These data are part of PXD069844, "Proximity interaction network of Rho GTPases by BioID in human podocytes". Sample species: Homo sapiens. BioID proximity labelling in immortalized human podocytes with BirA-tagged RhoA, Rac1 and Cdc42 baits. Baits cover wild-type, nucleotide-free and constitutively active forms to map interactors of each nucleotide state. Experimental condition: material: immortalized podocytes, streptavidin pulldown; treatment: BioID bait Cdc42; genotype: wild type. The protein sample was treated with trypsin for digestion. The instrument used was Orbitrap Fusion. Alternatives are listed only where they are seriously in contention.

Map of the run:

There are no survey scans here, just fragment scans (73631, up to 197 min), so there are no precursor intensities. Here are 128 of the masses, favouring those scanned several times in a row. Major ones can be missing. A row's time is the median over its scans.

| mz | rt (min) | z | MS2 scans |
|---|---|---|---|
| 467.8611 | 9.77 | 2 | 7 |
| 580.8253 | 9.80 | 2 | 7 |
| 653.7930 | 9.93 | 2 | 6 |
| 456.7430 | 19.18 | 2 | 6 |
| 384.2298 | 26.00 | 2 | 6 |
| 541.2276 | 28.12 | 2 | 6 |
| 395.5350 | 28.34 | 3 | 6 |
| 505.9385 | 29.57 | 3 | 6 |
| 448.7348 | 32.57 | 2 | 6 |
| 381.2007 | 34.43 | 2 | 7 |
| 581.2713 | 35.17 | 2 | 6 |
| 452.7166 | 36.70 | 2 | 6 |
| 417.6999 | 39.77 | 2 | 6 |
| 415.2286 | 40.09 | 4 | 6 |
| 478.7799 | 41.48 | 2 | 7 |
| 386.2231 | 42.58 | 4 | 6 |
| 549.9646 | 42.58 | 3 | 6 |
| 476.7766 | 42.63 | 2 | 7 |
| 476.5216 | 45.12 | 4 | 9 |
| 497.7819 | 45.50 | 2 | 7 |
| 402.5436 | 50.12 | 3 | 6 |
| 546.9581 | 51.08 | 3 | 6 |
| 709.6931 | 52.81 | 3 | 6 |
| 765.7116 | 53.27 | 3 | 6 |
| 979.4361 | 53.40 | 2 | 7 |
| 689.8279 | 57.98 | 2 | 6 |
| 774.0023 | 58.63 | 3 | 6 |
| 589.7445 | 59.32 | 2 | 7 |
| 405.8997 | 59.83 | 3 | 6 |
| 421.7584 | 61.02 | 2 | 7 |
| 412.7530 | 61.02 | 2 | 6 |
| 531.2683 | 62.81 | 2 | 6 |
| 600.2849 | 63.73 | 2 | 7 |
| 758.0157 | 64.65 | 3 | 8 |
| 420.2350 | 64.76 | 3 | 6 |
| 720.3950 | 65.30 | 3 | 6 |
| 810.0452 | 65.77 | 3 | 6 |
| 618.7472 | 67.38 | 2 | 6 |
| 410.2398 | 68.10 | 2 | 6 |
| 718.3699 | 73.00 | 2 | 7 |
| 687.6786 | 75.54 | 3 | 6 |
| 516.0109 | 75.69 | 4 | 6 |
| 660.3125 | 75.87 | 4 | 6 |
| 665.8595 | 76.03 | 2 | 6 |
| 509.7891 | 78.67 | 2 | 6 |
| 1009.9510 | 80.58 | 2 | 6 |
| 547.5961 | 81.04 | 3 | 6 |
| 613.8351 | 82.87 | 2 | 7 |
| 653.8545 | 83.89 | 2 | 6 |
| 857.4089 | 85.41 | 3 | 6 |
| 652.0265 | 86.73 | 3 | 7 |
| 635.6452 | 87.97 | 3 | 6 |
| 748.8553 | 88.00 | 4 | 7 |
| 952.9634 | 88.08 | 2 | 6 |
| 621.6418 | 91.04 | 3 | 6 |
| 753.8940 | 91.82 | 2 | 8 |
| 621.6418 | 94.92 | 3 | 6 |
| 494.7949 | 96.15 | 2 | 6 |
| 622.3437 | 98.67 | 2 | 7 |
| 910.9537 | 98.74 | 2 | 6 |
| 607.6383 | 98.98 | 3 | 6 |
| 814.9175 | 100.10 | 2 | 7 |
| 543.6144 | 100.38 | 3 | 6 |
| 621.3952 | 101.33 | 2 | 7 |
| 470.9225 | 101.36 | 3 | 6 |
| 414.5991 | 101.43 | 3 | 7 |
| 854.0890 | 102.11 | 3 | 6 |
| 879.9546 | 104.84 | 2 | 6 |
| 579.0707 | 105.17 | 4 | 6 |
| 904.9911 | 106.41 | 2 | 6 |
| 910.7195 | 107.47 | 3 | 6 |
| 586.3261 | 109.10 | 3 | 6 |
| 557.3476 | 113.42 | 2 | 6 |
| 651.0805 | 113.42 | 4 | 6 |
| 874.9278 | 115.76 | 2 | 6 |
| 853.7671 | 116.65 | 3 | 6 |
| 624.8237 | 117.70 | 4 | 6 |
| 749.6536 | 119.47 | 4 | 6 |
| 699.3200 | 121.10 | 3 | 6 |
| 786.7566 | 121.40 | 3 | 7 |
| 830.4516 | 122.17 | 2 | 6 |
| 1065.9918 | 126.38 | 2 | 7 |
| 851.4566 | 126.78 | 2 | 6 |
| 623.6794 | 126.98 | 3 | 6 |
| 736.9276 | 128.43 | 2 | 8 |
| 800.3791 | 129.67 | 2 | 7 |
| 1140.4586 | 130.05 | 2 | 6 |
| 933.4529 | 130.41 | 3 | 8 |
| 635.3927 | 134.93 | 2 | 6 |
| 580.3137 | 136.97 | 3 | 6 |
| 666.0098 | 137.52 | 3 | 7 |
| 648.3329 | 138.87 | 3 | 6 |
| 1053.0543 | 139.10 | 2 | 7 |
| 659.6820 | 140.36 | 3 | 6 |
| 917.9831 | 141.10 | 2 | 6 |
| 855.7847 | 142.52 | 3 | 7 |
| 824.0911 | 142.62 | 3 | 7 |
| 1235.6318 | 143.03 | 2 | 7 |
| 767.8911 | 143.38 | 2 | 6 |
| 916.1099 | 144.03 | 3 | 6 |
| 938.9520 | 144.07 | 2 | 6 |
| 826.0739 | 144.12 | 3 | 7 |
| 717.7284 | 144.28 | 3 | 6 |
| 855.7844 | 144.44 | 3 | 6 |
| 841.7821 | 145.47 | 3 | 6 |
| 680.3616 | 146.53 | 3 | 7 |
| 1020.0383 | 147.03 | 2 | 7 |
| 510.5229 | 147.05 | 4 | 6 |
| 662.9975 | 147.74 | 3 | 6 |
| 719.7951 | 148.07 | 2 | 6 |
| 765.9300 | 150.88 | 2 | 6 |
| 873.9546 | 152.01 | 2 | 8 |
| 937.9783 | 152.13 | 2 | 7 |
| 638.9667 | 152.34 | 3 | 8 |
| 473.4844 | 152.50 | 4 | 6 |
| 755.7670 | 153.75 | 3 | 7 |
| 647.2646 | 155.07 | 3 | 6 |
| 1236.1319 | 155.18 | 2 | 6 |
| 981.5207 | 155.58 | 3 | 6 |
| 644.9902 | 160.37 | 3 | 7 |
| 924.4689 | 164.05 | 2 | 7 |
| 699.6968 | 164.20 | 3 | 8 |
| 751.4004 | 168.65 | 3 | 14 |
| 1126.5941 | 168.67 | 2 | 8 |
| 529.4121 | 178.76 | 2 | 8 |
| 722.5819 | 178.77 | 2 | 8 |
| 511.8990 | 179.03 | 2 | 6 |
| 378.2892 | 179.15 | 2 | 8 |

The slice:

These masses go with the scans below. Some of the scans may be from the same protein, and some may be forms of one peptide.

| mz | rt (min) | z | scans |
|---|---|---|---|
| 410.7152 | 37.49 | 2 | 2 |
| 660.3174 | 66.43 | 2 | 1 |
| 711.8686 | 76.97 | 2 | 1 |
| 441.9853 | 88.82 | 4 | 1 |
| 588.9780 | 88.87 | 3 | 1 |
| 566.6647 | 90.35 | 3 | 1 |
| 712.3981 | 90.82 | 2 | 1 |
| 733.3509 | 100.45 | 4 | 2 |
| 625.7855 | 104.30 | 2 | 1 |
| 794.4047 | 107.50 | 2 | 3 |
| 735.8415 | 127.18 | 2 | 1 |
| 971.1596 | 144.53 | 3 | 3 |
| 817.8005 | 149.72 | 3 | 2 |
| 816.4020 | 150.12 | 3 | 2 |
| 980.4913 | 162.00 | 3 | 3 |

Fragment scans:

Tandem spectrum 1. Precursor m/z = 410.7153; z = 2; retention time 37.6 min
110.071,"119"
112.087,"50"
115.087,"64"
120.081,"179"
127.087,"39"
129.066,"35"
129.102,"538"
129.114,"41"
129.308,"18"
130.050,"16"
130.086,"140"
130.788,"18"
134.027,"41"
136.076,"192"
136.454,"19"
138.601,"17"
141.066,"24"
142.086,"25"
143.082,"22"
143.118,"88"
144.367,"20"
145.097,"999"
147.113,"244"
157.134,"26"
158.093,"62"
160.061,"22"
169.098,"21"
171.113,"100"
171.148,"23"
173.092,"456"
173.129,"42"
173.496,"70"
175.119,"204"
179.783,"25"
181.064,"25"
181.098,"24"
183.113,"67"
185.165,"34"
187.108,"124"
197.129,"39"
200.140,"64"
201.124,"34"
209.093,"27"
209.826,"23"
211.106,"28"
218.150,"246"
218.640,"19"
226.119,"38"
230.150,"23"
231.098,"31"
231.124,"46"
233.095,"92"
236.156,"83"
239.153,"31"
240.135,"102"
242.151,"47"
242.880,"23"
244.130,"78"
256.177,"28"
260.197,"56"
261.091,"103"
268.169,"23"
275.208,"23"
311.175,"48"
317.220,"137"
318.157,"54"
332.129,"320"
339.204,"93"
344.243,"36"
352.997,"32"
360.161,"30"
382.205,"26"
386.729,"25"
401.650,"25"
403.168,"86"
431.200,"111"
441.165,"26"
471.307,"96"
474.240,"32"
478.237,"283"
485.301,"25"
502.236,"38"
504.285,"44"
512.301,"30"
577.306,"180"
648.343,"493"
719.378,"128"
ID: TAAVC[+58.0055]VAK
Confidence in the match: secure
From: AP-2 complex subunit beta (AP2B1, P63010) (or a close relative)
Peak identities:
internal AA-28	115.087
y1-18	129.102
y1-17	130.086
internal AA	143.082
internal AV-28	143.118
a2	145.097
y1	147.113
internal AV	171.113
b2	173.092
y2-18	200.140
y2-17	201.124
y2	218.150
b3-18	226.119
internal VC[+58.0055]-28	233.095
internal AAV	242.151
b3	244.130
internal VC[+58.0055]	261.091
y3	317.220
internal AVC[+58.0055]	332.129
internal VC[+58.0055]V	360.161
internal AAVC[+58.0055]	403.168
internal AVC[+58.0055]V	431.200
y4	478.237
y5	577.306
y6	648.343
y7	719.378

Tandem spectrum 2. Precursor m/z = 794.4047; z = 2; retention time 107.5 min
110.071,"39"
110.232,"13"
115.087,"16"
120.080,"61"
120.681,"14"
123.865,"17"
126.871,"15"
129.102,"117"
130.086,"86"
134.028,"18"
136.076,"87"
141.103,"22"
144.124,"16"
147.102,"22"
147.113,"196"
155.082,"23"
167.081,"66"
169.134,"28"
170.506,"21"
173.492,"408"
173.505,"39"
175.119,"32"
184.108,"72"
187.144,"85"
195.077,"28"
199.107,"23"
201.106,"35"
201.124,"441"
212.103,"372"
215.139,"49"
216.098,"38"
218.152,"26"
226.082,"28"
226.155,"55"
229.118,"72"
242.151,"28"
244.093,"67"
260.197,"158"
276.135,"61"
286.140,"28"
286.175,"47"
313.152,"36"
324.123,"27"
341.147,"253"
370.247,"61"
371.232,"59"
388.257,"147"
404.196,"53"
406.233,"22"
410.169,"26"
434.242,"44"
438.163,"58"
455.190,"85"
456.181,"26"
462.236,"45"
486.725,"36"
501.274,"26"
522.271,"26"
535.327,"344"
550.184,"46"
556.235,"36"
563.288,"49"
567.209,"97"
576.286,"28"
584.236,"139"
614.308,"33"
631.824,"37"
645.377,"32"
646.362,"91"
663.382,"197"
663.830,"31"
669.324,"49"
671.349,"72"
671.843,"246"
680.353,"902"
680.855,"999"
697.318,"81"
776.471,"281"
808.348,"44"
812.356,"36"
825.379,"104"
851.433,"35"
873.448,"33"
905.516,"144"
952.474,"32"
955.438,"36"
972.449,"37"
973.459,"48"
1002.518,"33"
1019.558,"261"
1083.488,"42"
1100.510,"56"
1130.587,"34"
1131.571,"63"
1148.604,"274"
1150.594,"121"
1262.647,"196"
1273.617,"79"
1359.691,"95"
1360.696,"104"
ID: DIPNENELQFQIK
Confidence in the match: secure
From: AP-2 complex subunit beta (AP2B1, P63010)
Peak identities:
immonium F	120.080
y1-18	129.102
y1-17	130.086
y1	147.113
internal PN-28	184.108
a2	201.124
internal PN	212.103
internal NE-28	216.098
internal NE-18	226.082
b2	229.118
internal LQ	242.151
internal NE	244.093
y2	260.197
internal QF	276.135
internal PNE	341.147
y3-18	370.247
y3-17	371.232
y3	388.257
internal QFQ	404.196
internal PNEN	455.190
y8-18^2	501.274
y4	535.327
internal PNENE	584.236
y10^2	631.824
y5-17	646.362
y5	663.382
y11-18^2	671.349
y11-17^2	671.843
y11^2	680.353
y11^2 13C	680.855
internal PNENEL	697.318
y6	776.471
b7	812.356
y7	905.516
y8-17	1002.518
y8	1019.558
y9-18	1130.587
y9-17	1131.571
y9	1148.604
y10	1262.647
y11	1359.691
y11 13C	1360.696

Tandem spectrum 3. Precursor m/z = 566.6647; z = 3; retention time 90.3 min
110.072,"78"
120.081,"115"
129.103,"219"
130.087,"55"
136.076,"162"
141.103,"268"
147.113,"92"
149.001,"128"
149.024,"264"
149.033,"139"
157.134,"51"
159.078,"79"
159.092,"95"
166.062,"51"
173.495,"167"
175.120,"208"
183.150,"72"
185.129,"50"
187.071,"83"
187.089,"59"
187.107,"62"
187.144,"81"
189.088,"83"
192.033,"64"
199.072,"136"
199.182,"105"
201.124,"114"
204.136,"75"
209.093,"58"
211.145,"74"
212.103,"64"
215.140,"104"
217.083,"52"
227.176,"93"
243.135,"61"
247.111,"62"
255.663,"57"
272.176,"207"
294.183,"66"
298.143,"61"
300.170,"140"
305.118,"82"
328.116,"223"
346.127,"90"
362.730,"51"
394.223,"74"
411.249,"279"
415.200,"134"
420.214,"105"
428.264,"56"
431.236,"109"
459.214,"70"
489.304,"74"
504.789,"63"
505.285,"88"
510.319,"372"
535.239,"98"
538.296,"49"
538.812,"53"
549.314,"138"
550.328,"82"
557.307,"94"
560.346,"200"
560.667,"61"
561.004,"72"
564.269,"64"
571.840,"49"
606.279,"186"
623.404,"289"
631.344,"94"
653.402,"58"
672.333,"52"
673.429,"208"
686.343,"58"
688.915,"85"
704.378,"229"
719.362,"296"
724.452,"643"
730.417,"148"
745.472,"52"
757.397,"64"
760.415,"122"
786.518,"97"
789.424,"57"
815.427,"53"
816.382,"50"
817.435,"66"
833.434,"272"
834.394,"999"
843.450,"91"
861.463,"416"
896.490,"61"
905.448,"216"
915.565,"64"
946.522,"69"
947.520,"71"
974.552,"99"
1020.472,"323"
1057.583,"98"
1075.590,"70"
ID: [-17.0265]-QPLARPNTLTLVHVR
Confidence in the match: secure
From: Nuclear pore complex protein Nup155 (NUP155, O75694)
Peak identities:
immonium H	110.072
y1	175.120
b2	209.093
y4^2	255.663
a3	294.183
y6^2	362.730
y3-17	394.223
y3	411.249
b8^2	431.236
y4	510.319
b10^2	538.296
b5	549.314
p-18^3	560.667
p-18^3 13C	561.004
y5	623.404
y11^2	653.402
y12^2	688.915
y6	724.452
b7	760.415
b8-18	843.450
b8	861.463
b9	974.552
b10-18	1057.583
b10	1075.590

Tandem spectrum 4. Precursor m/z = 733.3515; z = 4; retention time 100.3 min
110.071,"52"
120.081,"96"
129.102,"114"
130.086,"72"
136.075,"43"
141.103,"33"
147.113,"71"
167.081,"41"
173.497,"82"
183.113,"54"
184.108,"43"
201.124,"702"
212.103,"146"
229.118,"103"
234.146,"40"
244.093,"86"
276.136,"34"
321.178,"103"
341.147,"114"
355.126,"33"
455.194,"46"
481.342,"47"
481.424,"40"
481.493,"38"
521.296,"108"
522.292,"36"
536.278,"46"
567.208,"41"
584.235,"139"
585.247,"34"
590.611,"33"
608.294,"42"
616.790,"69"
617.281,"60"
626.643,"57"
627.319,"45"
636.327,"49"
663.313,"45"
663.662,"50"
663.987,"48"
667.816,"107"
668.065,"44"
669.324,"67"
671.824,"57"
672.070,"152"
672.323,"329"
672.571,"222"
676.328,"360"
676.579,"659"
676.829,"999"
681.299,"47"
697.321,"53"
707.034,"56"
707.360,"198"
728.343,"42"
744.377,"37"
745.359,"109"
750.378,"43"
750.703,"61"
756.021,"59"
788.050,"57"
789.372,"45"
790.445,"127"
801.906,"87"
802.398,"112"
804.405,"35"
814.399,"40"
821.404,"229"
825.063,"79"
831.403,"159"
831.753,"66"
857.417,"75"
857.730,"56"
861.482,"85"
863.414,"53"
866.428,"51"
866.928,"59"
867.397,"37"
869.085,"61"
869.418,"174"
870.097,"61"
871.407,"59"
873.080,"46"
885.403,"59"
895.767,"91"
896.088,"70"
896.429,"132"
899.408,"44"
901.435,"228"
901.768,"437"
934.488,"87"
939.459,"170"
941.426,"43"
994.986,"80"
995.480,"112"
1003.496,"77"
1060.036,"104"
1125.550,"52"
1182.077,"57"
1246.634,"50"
ID: DIPNENELQFQIKEC[+58.0055]HLNADTVSSK
Confidence in the match: secure
From: AP-2 complex subunit beta (AP2B1, P63010)
Peak identities:
immonium H	110.071
immonium F	120.081
y1-18	129.102
y1-17	130.086
y1	147.113
a2	201.124
b2	229.118
y2	234.146
y3	321.178
internal PNE	341.147
internal PNEN	455.194
y5	521.296
y10^2	536.278
internal PNENE	584.235
y11^2	616.790
y16^3	626.643
y6	636.327
y17^3	669.324
y23^4	676.328
y23^4 13C	676.579
y23^4 13C2	676.829
y12^2	681.299
internal PNENEL	697.321
y18^3	707.034
y7	707.360
y13^2	745.359
y20^3	788.050
y14^2	801.906
y8	821.404
y15-17^2	857.417
y22^3	869.085
y22^3 13C	869.418
y23^3	901.435
y23^3 13C	901.768
y9	934.488
y16^2	939.459
y17-17^2	994.986
y17-17^2 13C	995.480
y17^2	1003.496
y18^2	1060.036

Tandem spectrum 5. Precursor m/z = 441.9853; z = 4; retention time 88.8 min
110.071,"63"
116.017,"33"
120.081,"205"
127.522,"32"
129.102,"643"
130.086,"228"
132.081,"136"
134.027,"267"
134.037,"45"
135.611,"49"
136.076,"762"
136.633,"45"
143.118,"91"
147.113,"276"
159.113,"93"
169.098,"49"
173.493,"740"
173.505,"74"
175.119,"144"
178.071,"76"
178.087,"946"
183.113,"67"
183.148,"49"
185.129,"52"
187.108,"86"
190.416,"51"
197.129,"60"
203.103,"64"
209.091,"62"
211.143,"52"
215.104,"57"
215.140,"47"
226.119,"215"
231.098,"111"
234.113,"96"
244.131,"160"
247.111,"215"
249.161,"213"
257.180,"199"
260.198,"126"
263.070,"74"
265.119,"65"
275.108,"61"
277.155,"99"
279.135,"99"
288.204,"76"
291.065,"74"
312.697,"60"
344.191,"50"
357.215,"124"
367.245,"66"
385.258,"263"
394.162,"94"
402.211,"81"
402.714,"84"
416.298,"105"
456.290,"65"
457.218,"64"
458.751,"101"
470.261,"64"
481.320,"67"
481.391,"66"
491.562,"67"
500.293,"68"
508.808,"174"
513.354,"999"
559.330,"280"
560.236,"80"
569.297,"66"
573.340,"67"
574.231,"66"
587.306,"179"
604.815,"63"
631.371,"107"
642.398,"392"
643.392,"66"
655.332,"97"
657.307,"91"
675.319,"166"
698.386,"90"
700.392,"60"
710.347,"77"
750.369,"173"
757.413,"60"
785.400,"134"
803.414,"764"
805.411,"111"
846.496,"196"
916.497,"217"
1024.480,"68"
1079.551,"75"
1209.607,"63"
ID: VDKITEYLC[+58.0055]EPLRK
Confidence in the match: secure
From: AP-2 complex subunit beta (AP2B1, P63010) (or a close relative)
Peak identities:
y1-18	129.102
y1-17	130.086
immonium Y	136.076
y1	147.113
a2	187.108
b2	215.104
y4^2	257.180
y5-18^2	312.697
internal DKI	357.215
internal PLR	367.245
internal TEY	394.162
y6^2	402.211
y6^2 13C	402.714
y3	416.298
b4	456.290
y7^2	458.751
y4	513.354
y9^2	604.815
y5	642.398
y10^2	655.332
b11^2	675.319
y6-18	785.400
y6	803.414
y7	916.497
y8	1079.551

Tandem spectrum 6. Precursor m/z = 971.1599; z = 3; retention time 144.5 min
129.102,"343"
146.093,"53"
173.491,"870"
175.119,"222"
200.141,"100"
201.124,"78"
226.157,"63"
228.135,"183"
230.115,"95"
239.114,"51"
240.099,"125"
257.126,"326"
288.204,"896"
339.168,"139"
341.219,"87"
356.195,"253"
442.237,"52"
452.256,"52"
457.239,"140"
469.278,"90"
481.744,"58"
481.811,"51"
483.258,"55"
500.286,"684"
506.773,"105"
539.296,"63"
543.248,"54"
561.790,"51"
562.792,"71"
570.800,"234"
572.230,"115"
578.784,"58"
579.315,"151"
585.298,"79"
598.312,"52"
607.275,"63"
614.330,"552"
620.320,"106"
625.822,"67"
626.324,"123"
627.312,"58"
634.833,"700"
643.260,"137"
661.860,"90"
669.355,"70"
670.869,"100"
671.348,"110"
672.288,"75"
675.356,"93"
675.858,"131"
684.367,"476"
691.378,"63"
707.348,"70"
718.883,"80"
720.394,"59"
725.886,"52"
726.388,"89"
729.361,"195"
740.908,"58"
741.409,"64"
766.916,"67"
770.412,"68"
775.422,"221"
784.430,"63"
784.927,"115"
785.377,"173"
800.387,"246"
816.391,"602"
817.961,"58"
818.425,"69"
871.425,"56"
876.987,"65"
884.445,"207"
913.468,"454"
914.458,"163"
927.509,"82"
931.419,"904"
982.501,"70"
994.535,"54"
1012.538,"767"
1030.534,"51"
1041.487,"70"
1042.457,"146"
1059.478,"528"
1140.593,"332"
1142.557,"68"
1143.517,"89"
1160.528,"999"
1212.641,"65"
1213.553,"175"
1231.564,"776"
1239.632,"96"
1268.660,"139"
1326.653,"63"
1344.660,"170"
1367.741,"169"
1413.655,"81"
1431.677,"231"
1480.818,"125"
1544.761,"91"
ID: KPSETQELVQQVLSLATQDSDNPDLR
Confidence in the match: secure
From: AP-2 complex subunit beta (AP2B1, P63010)
Peak identities:
y1	175.119
internal VQ-28	200.141
internal LS	201.124
b2	226.157
internal VQ	228.135
internal TQ	230.115
internal QQ	257.126
y2	288.204
internal LVQ	341.219
internal VQQ	356.195
b4	442.237
b8^2	457.239
internal LVQQ	469.278
y4-17	483.258
y4	500.286
b9^2	506.773
internal PSETQ	543.248
b10-18^2	561.790
b10^2	570.800
y11-18^2	607.275
y5	614.330
b11-18^2	625.822
b11-17^2	626.324
b11^2	634.833
b6	671.348
internal PSETQE	672.288
b12-18^2	675.356
b12-17^2	675.858
b12^2	684.367
y13-18^2	707.348
y6	729.361
b13^2	740.908
b13^2 13C	741.409
b14-18^2	775.422
b14^2	784.430
b14^2 13C	784.927
b7	800.387
y7	816.391
b8	913.468
y8	931.419
b9-18	994.535
b9	1012.538
y9-17	1042.457
y9	1059.478
b10	1140.593
y10	1160.528
y11-18	1213.553
y11	1231.564
b11	1268.660
y12-18	1326.653
y12	1344.660
b12	1367.741
y13-18	1413.655
y13	1431.677
b13	1480.818
y14	1544.761

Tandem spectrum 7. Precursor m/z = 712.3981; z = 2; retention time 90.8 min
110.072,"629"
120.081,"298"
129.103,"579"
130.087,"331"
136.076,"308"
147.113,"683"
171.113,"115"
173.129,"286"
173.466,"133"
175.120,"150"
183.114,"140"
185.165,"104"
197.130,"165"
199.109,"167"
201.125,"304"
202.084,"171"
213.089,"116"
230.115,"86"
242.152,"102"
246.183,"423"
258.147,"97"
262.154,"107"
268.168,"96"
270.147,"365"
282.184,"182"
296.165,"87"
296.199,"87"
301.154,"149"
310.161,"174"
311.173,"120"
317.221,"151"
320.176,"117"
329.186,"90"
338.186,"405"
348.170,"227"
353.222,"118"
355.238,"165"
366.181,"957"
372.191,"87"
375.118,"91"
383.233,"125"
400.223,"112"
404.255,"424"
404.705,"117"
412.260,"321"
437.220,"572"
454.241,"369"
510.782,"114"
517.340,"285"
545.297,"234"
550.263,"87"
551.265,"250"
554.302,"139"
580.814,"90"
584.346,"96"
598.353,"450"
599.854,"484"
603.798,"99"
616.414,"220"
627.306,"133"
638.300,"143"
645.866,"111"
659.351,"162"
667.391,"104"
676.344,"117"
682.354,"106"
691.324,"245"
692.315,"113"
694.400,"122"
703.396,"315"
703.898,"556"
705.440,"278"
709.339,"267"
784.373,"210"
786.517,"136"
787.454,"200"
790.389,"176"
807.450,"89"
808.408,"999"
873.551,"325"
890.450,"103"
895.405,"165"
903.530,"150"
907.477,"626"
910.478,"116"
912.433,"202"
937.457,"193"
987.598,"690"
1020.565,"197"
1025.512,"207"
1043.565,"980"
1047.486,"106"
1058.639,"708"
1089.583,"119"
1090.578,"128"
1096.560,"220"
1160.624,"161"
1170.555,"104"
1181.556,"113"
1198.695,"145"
ID: [+27.9949]-LSHANSAVVLSAVK
Confidence in the match: favoured
Close rivals: LS[+27.9949]HANSAVVLSAVK (outside chance)
These differ only in where the modification sits.
From: AP-2 complex subunit beta (AP2B1, P63010) (or a close relative)
Peak identities for the first candidate:
immonium H	110.072
y1-18	129.103
y1-17	130.087
y1	147.113
internal AV	171.113
a2	201.125
internal NS	202.084
y2	246.183
internal SAV	258.147
y3	317.221
a3	338.186
b3-18	348.170
b3	366.181
internal NSAV	372.191
y4	404.255
b8^2	404.705
b4	437.220
b9^2	454.241
b10^2	510.782
y5	517.340
b11-18^2	545.297
b5	551.265
b11^2	554.302
b12-18^2	580.814
y12^2	598.353
y6	616.414
b6	638.300
b7-18	691.324
b7-17	692.315
p-18^2	703.396
p-17^2	703.898
b7	709.339
y8	786.517
b8-18	790.389
b8	808.408
y9	873.551
b9-17	890.450
b9	907.477
y10	987.598
b10	1020.565
y11	1058.639
b11-18	1089.583
b11-17	1090.578
b12-18	1160.624

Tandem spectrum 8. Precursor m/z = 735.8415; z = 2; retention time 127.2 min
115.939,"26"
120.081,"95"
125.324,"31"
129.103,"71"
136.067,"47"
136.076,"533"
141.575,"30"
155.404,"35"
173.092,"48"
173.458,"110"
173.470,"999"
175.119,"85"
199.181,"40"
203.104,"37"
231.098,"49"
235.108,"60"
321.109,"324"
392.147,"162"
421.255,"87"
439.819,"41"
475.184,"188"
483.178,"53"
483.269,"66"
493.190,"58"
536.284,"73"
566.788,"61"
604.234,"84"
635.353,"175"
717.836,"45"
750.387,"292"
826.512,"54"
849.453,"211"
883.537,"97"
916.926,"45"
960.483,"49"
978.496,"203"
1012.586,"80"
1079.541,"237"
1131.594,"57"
ID: [+27.9949]-EYATEVDVDFVR
Confidence in the match: probable
From: AP-2 complex subunit beta (AP2B1, P63010) (or a close relative)
Peak identities:
immonium F	120.081
immonium Y	136.076
internal AT	173.092
y1	175.119
internal TE-28	203.104
internal TE	231.098
internal YA	235.108
b2	321.109
b3	392.147
y3	421.255
b4-18	475.184
b4	493.190
y4	536.284
y10-18^2	566.788
b5-18	604.234
y5	635.353
y6	750.387
y7	849.453
y8-18	960.483
y8	978.496
y9	1079.541

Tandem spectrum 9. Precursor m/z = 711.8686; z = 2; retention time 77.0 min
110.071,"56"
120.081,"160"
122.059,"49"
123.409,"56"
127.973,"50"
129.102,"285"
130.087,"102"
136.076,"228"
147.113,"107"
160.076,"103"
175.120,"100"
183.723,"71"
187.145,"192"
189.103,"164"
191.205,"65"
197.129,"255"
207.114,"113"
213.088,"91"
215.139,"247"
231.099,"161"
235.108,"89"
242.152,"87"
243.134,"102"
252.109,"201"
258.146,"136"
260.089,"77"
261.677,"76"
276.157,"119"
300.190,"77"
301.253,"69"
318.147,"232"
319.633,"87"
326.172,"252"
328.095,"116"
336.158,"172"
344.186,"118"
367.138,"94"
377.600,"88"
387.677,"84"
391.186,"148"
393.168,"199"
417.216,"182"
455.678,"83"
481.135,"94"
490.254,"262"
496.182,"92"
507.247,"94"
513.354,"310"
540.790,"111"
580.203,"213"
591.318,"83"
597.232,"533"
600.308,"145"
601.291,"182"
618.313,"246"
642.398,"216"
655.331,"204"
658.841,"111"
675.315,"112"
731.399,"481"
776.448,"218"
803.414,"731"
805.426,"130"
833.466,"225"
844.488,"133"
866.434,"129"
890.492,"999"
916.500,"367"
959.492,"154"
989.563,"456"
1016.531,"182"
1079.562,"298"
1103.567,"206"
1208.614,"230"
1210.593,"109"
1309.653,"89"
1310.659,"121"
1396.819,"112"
Relative to scan 5, the neutral mass is about 342.19 Da lighter. The peaks in common include that scan's y1, y4, y5, y6, y7, y8 and y10^2.
ID: ITEYLC[+58.0055]EPLRK
Confidence in the match: secure
From: AP-2 complex subunit beta (AP2B1, P63010) (or a close relative)
Peak identities:
y1-18	129.102
y1-17	130.087
immonium Y	136.076
y1	147.113
a2	187.145
b2-18	197.129
b2	215.139
b3-18	326.172
b3	344.186
b4	507.247
y4	513.354
y5	642.398
y10^2	655.331
y6	803.414
y7	916.500
y8	1079.562
y9	1208.614
y10	1309.653
y10 13C	1310.659

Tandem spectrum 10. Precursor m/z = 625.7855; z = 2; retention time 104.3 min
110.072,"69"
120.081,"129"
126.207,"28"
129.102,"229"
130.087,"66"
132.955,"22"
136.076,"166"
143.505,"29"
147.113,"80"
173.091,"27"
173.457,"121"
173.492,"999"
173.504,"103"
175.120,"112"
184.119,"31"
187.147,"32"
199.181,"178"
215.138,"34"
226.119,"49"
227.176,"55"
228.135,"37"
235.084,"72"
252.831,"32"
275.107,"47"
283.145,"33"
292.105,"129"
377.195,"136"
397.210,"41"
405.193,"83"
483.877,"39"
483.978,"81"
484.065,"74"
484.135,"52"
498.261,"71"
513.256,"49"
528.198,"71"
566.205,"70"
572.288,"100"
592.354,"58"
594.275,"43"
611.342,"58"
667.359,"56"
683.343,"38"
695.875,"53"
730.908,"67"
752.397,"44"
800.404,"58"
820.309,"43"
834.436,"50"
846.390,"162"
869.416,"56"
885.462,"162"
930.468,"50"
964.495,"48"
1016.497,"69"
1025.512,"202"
ID: HN[-17.0265]GIC[+58.0055]IYFSR
Confidence in the match: favoured
From: Nuclear pore complex protein Nup155 (NUP155, O75694), if the peptide is right
Peak identities:
immonium H	110.072
immonium F	120.081
immonium Y	136.076
y1	175.120
b2	235.084
b3	292.105
a4	377.195
b4	405.193
b5	566.205
y4	572.288
y5-18	667.359
y6	846.390
y8	1016.497

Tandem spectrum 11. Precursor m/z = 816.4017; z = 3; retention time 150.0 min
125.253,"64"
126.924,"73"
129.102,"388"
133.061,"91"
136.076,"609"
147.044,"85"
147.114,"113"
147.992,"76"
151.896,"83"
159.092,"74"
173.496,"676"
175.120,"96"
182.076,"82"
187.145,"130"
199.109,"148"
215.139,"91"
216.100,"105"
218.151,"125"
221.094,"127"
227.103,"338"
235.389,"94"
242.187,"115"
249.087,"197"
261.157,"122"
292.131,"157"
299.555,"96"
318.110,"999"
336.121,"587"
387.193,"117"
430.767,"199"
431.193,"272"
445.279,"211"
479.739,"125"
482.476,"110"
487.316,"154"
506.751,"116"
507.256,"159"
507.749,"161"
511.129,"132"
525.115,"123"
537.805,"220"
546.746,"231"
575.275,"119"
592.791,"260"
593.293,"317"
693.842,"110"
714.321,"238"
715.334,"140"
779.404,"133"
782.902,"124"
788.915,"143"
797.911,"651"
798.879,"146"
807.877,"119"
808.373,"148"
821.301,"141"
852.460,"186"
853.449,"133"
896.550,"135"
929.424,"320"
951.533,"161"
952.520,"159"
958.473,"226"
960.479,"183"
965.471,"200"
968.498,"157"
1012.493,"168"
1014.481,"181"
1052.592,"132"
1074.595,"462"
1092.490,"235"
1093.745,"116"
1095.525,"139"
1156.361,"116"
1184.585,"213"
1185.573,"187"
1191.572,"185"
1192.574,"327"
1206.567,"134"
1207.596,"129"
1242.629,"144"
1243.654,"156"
ID: C[+58.0055]RAPEVSQYIYQVYDSILKN
Confidence in the match: probable
From: AP-2 complex subunit beta (AP2B1, P63010)
Peak identities:
y1	133.061
immonium Y	136.076
y2	261.157
y4	487.316
b9^2	546.746
b6	714.321
y7	852.460
b8	929.424
y8	951.533
b9	1092.490
y10	1242.629

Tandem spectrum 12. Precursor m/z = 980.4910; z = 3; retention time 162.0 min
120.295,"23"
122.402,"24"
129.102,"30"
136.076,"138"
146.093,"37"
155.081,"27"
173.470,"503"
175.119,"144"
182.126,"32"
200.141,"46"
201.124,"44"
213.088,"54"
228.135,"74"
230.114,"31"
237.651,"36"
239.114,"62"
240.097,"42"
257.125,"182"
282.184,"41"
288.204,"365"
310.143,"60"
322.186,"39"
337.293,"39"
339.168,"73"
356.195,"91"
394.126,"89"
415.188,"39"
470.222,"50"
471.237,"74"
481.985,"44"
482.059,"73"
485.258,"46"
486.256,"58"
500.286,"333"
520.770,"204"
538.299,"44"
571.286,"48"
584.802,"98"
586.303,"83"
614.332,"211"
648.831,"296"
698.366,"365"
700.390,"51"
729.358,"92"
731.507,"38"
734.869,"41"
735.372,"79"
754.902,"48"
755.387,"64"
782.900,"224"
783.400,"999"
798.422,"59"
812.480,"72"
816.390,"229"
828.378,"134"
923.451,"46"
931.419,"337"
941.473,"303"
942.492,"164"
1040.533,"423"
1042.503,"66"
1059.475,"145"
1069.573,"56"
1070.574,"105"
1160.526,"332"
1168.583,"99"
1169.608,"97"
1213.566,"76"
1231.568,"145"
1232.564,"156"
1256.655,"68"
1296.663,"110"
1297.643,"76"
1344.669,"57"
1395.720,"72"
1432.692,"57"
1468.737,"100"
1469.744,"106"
Compared with scan 6, the neutral mass is about 27.99 Da heavier. Shared peaks include that scan's y4, y5, y6, y7, y8, y9, y10 and y11. Moved by the same mass, divided by the ion's charge: scan 6's b4 to 470.222, b7 to 828.378, b8 to 941.473, b8^2 to 471.237, b9 to 1040.533.
ID: [+27.9949]-KPSETQELVQQVLSLATQDSDNPDLR
Confidence in the match: uncertain
Close rivals: KPS[+27.9949]ETQELVQQVLSLATQDSDNPDLR (outside chance)
These differ only in where the modification sits.
From: AP-2 complex subunit beta (AP2B1, P63010)
Peak identities for the first candidate:
a1	129.102
y1	175.119
internal VQ-28	200.141
internal LS	201.124
internal PD	213.088
internal VQ	228.135
internal TQ	230.114
internal QQ	257.125
y2	288.204
internal VQQ	356.195
internal PSET	415.188
b4	470.222
b8^2	471.237
y4	500.286
b9^2	520.770
b10^2	584.802
y5	614.332
b11^2	648.831
b12^2	698.366
y6	729.358
b13^2	754.902
b14^2	798.422
y7	816.390
b7	828.378
b8-18	923.451
y8	931.419
b8	941.473
b9	1040.533
y9	1059.475
y10	1160.526
b10	1168.583
y11-18	1213.566
y11	1231.568
y11 13C	1232.564
b11	1296.663
b12	1395.720

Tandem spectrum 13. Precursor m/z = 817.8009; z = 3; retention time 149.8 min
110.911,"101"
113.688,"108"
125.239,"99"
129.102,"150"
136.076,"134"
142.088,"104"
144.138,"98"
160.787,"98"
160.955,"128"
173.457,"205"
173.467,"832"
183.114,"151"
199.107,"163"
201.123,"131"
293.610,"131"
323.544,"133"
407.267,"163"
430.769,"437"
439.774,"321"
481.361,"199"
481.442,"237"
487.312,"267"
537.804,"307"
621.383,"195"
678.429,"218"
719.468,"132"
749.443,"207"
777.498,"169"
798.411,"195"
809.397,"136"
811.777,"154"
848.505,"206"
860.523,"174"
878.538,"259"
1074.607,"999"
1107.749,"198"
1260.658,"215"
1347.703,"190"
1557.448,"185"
ID: K[+58.0055]LAPPLVTLLSGEPEVQYVALR
Confidence in the match: outside chance
From: AP-2 complex subunit beta (AP2B1, P63010), if the peptide is right
Peak identities:
immonium Y	136.076
b2-17^2	142.088
internal VT-18	183.114
internal VT	201.123
internal PPLV	407.267
b8-18^2	430.769
b8^2	439.774
b9-18^2	487.312
y9^2	537.804
y5	621.383
b6	678.429
y6	749.443
b7	777.498
y7	848.505
b8-18	860.523
b8	878.538
y9	1074.607
y11	1260.658
y12	1347.703

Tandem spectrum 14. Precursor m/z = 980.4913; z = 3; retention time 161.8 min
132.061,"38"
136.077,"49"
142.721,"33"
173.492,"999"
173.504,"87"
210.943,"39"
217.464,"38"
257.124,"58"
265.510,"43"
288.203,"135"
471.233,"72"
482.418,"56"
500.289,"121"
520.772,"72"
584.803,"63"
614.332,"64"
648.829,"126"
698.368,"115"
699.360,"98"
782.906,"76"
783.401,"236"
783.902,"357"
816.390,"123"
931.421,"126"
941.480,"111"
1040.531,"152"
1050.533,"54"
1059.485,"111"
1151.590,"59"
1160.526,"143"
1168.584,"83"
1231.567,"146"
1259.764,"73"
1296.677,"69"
Relative to scan 6, the neutral mass is about 27.99 Da heavier. Recurring here: that scan's y2, y4, y5, y7, y8, y9, y10 and y11. Shifted by that mass, divided by the ion's charge: scan 6's b8^2 to 471.233, b9 to 1040.531, b9^2 to 520.772, b10 to 1168.584, b10^2 to 584.803.
ID: [+27.9949]-KPSETQELVQQVLSLATQDSDNPDLR
Confidence in the match: favoured
Close rivals: KPS[+27.9949]ETQELVQQVLSLATQDSDNPDLR (outside chance)
These differ only in where the modification sits.
From: AP-2 complex subunit beta (AP2B1, P63010), if the peptide is right
Peak identities for the first candidate:
y2	288.203
b8^2	471.233
y4	500.289
b9^2	520.772
b10^2	584.803
y5	614.332
b11^2	648.829
b12^2	698.368
y7	816.390
y8	931.421
y17-18^2	941.480
b9	1040.531
y9	1059.485
b10-17	1151.590
y10	1160.526
b10	1168.584
y11	1231.567
b11	1296.677

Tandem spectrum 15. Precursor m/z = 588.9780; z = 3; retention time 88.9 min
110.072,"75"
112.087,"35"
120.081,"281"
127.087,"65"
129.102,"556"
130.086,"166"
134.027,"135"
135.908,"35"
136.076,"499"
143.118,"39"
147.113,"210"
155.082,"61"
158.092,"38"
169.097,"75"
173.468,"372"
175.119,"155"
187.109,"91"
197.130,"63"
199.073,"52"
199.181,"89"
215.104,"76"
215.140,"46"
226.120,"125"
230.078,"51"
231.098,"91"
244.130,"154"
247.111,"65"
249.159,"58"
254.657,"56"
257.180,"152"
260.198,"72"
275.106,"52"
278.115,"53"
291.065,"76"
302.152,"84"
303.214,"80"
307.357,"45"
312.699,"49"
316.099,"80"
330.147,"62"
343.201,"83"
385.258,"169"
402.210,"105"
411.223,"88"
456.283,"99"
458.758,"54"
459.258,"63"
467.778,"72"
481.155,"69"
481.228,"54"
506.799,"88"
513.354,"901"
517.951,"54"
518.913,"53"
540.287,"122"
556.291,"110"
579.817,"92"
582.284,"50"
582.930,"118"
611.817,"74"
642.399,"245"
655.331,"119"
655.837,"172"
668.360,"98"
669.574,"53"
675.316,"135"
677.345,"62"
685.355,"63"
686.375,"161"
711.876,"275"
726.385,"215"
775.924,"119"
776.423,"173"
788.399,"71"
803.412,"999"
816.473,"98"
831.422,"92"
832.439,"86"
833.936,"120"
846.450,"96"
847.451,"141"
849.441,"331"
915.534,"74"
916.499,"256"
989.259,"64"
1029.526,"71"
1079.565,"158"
The same neutral mass as scan 5, at another charge and at about the same time. The peaks in common include that scan's y4^2, y5, y6, y6^2, y7, y7^2, y8 and y10^2.
ID: VDKITEYLC[+58.0055]EPLRK
Confidence in the match: secure
From: AP-2 complex subunit beta (AP2B1, P63010) (or a close relative)
Peak identities:
immonium R-17	112.087
y1-18	129.102
y1-17	130.086
immonium Y	136.076
y1	147.113
a2	187.109
internal IT-18	197.130
b2	215.104
internal IT	215.140
internal TE	231.098
internal DK	244.130
internal LC[+58.0055]-28	247.111
y4^2	257.180
internal LC[+58.0055]	275.106
internal C[+58.0055]E	291.065
y2	303.214
y5-18^2	312.699
b3	343.201
y6^2	402.210
b4	456.283
y7^2	458.758
y7^2 13C	459.258
y4	513.354
y8^2	540.287
y5	642.399
y10^2	655.331
y10^2 13C	655.837
b6-18	668.360
b11^2	675.316
b6	686.375
y11^2	711.876
y12^2	775.924
y12^2 13C	776.423
y6	803.412
b7-18	831.422
b7	849.441
y7	916.499
y8	1079.565

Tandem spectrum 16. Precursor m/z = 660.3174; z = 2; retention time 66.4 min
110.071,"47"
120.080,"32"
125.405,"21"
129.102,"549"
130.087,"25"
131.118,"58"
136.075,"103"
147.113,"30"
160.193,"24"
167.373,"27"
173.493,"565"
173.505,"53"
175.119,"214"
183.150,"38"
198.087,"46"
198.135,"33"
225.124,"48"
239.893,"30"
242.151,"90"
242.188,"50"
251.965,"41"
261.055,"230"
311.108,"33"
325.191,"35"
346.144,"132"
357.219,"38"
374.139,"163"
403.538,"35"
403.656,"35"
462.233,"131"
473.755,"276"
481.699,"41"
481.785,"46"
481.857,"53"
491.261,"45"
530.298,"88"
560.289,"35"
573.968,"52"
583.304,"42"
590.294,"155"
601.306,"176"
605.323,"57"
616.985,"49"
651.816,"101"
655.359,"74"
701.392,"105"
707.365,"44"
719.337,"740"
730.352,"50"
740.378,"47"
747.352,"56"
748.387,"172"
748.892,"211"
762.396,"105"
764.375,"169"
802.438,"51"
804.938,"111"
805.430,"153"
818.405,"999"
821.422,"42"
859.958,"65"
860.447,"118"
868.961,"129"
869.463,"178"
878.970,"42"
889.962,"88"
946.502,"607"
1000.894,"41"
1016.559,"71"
ID: [+27.9949]-C[+58.0055]AIKVEQSAER
Confidence in the match: probable
From: AP-2 complex subunit beta (AP2B1, P63010) (or a close relative)
Peak identities:
y1	175.119
internal IK	242.188
b2	261.055
a3	346.144
internal KVE	357.219
b3	374.139
y4	462.233
y8^2	473.755
y9^2	530.298
y5	590.294
b5	601.306
y6	719.337
b6	730.352
y7	818.405
y8	946.502

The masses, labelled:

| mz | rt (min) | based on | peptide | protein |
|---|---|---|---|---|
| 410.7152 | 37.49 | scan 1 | TAAVC[+58.0055]VAK | AP2B1 (or a close relative) |
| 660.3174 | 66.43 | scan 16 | [+27.9949]-C[+58.0055]AIKVEQSAER | AP2B1 (or a close relative) |
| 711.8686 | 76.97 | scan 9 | ITEYLC[+58.0055]EPLRK | AP2B1 (or a close relative) |
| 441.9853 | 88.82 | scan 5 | VDKITEYLC[+58.0055]EPLRK | AP2B1 (or a close relative) |
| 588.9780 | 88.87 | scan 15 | VDKITEYLC[+58.0055]EPLRK | AP2B1 (or a close relative) |
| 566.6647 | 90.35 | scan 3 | [-17.0265]-QPLARPNTLTLVHVR | NUP155 |
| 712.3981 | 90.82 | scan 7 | [+27.9949]-LSHANSAVVLSAVK (site uncertain) | AP2B1 (or a close relative) |
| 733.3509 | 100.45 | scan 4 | DIPNENELQFQIKEC[+58.0055]HLNADTVSSK | AP2B1 |
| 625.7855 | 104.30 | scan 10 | HN[-17.0265]GIC[+58.0055]IYFSR (uncertain) | NUP155, if the peptide is right |
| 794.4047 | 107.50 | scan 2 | DIPNENELQFQIK | AP2B1 |
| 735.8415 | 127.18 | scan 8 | [+27.9949]-EYATEVDVDFVR | AP2B1 (or a close relative) |
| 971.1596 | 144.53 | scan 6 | KPSETQELVQQVLSLATQDSDNPDLR | AP2B1 |
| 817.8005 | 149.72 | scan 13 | K[+58.0055]LAPPLVTLLSGEPEVQYVALR (only a guess) | AP2B1, if the peptide is right |
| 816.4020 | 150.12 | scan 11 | C[+58.0055]RAPEVSQYIYQVYDSILKN | AP2B1 |
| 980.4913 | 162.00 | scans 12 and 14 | [+27.9949]-KPSETQELVQQVLSLATQDSDNPDLR (uncertain) | AP2B1, if the peptide is right |

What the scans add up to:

- Scans 1, 2, 4, 5, 6, 7, 8, 9, 11, 12, 15 and 16: 10 peptides of AP-2 complex subunit beta (AP2B1, P63010). These scans cover residues 115-128, 140-147, 248-261, 360-371, 380-390, 495-520, 843-867 and 918-937 of its 937 residues. 6 of the peptides could also come from a close relative. Scans 13 and 14 may belong here too.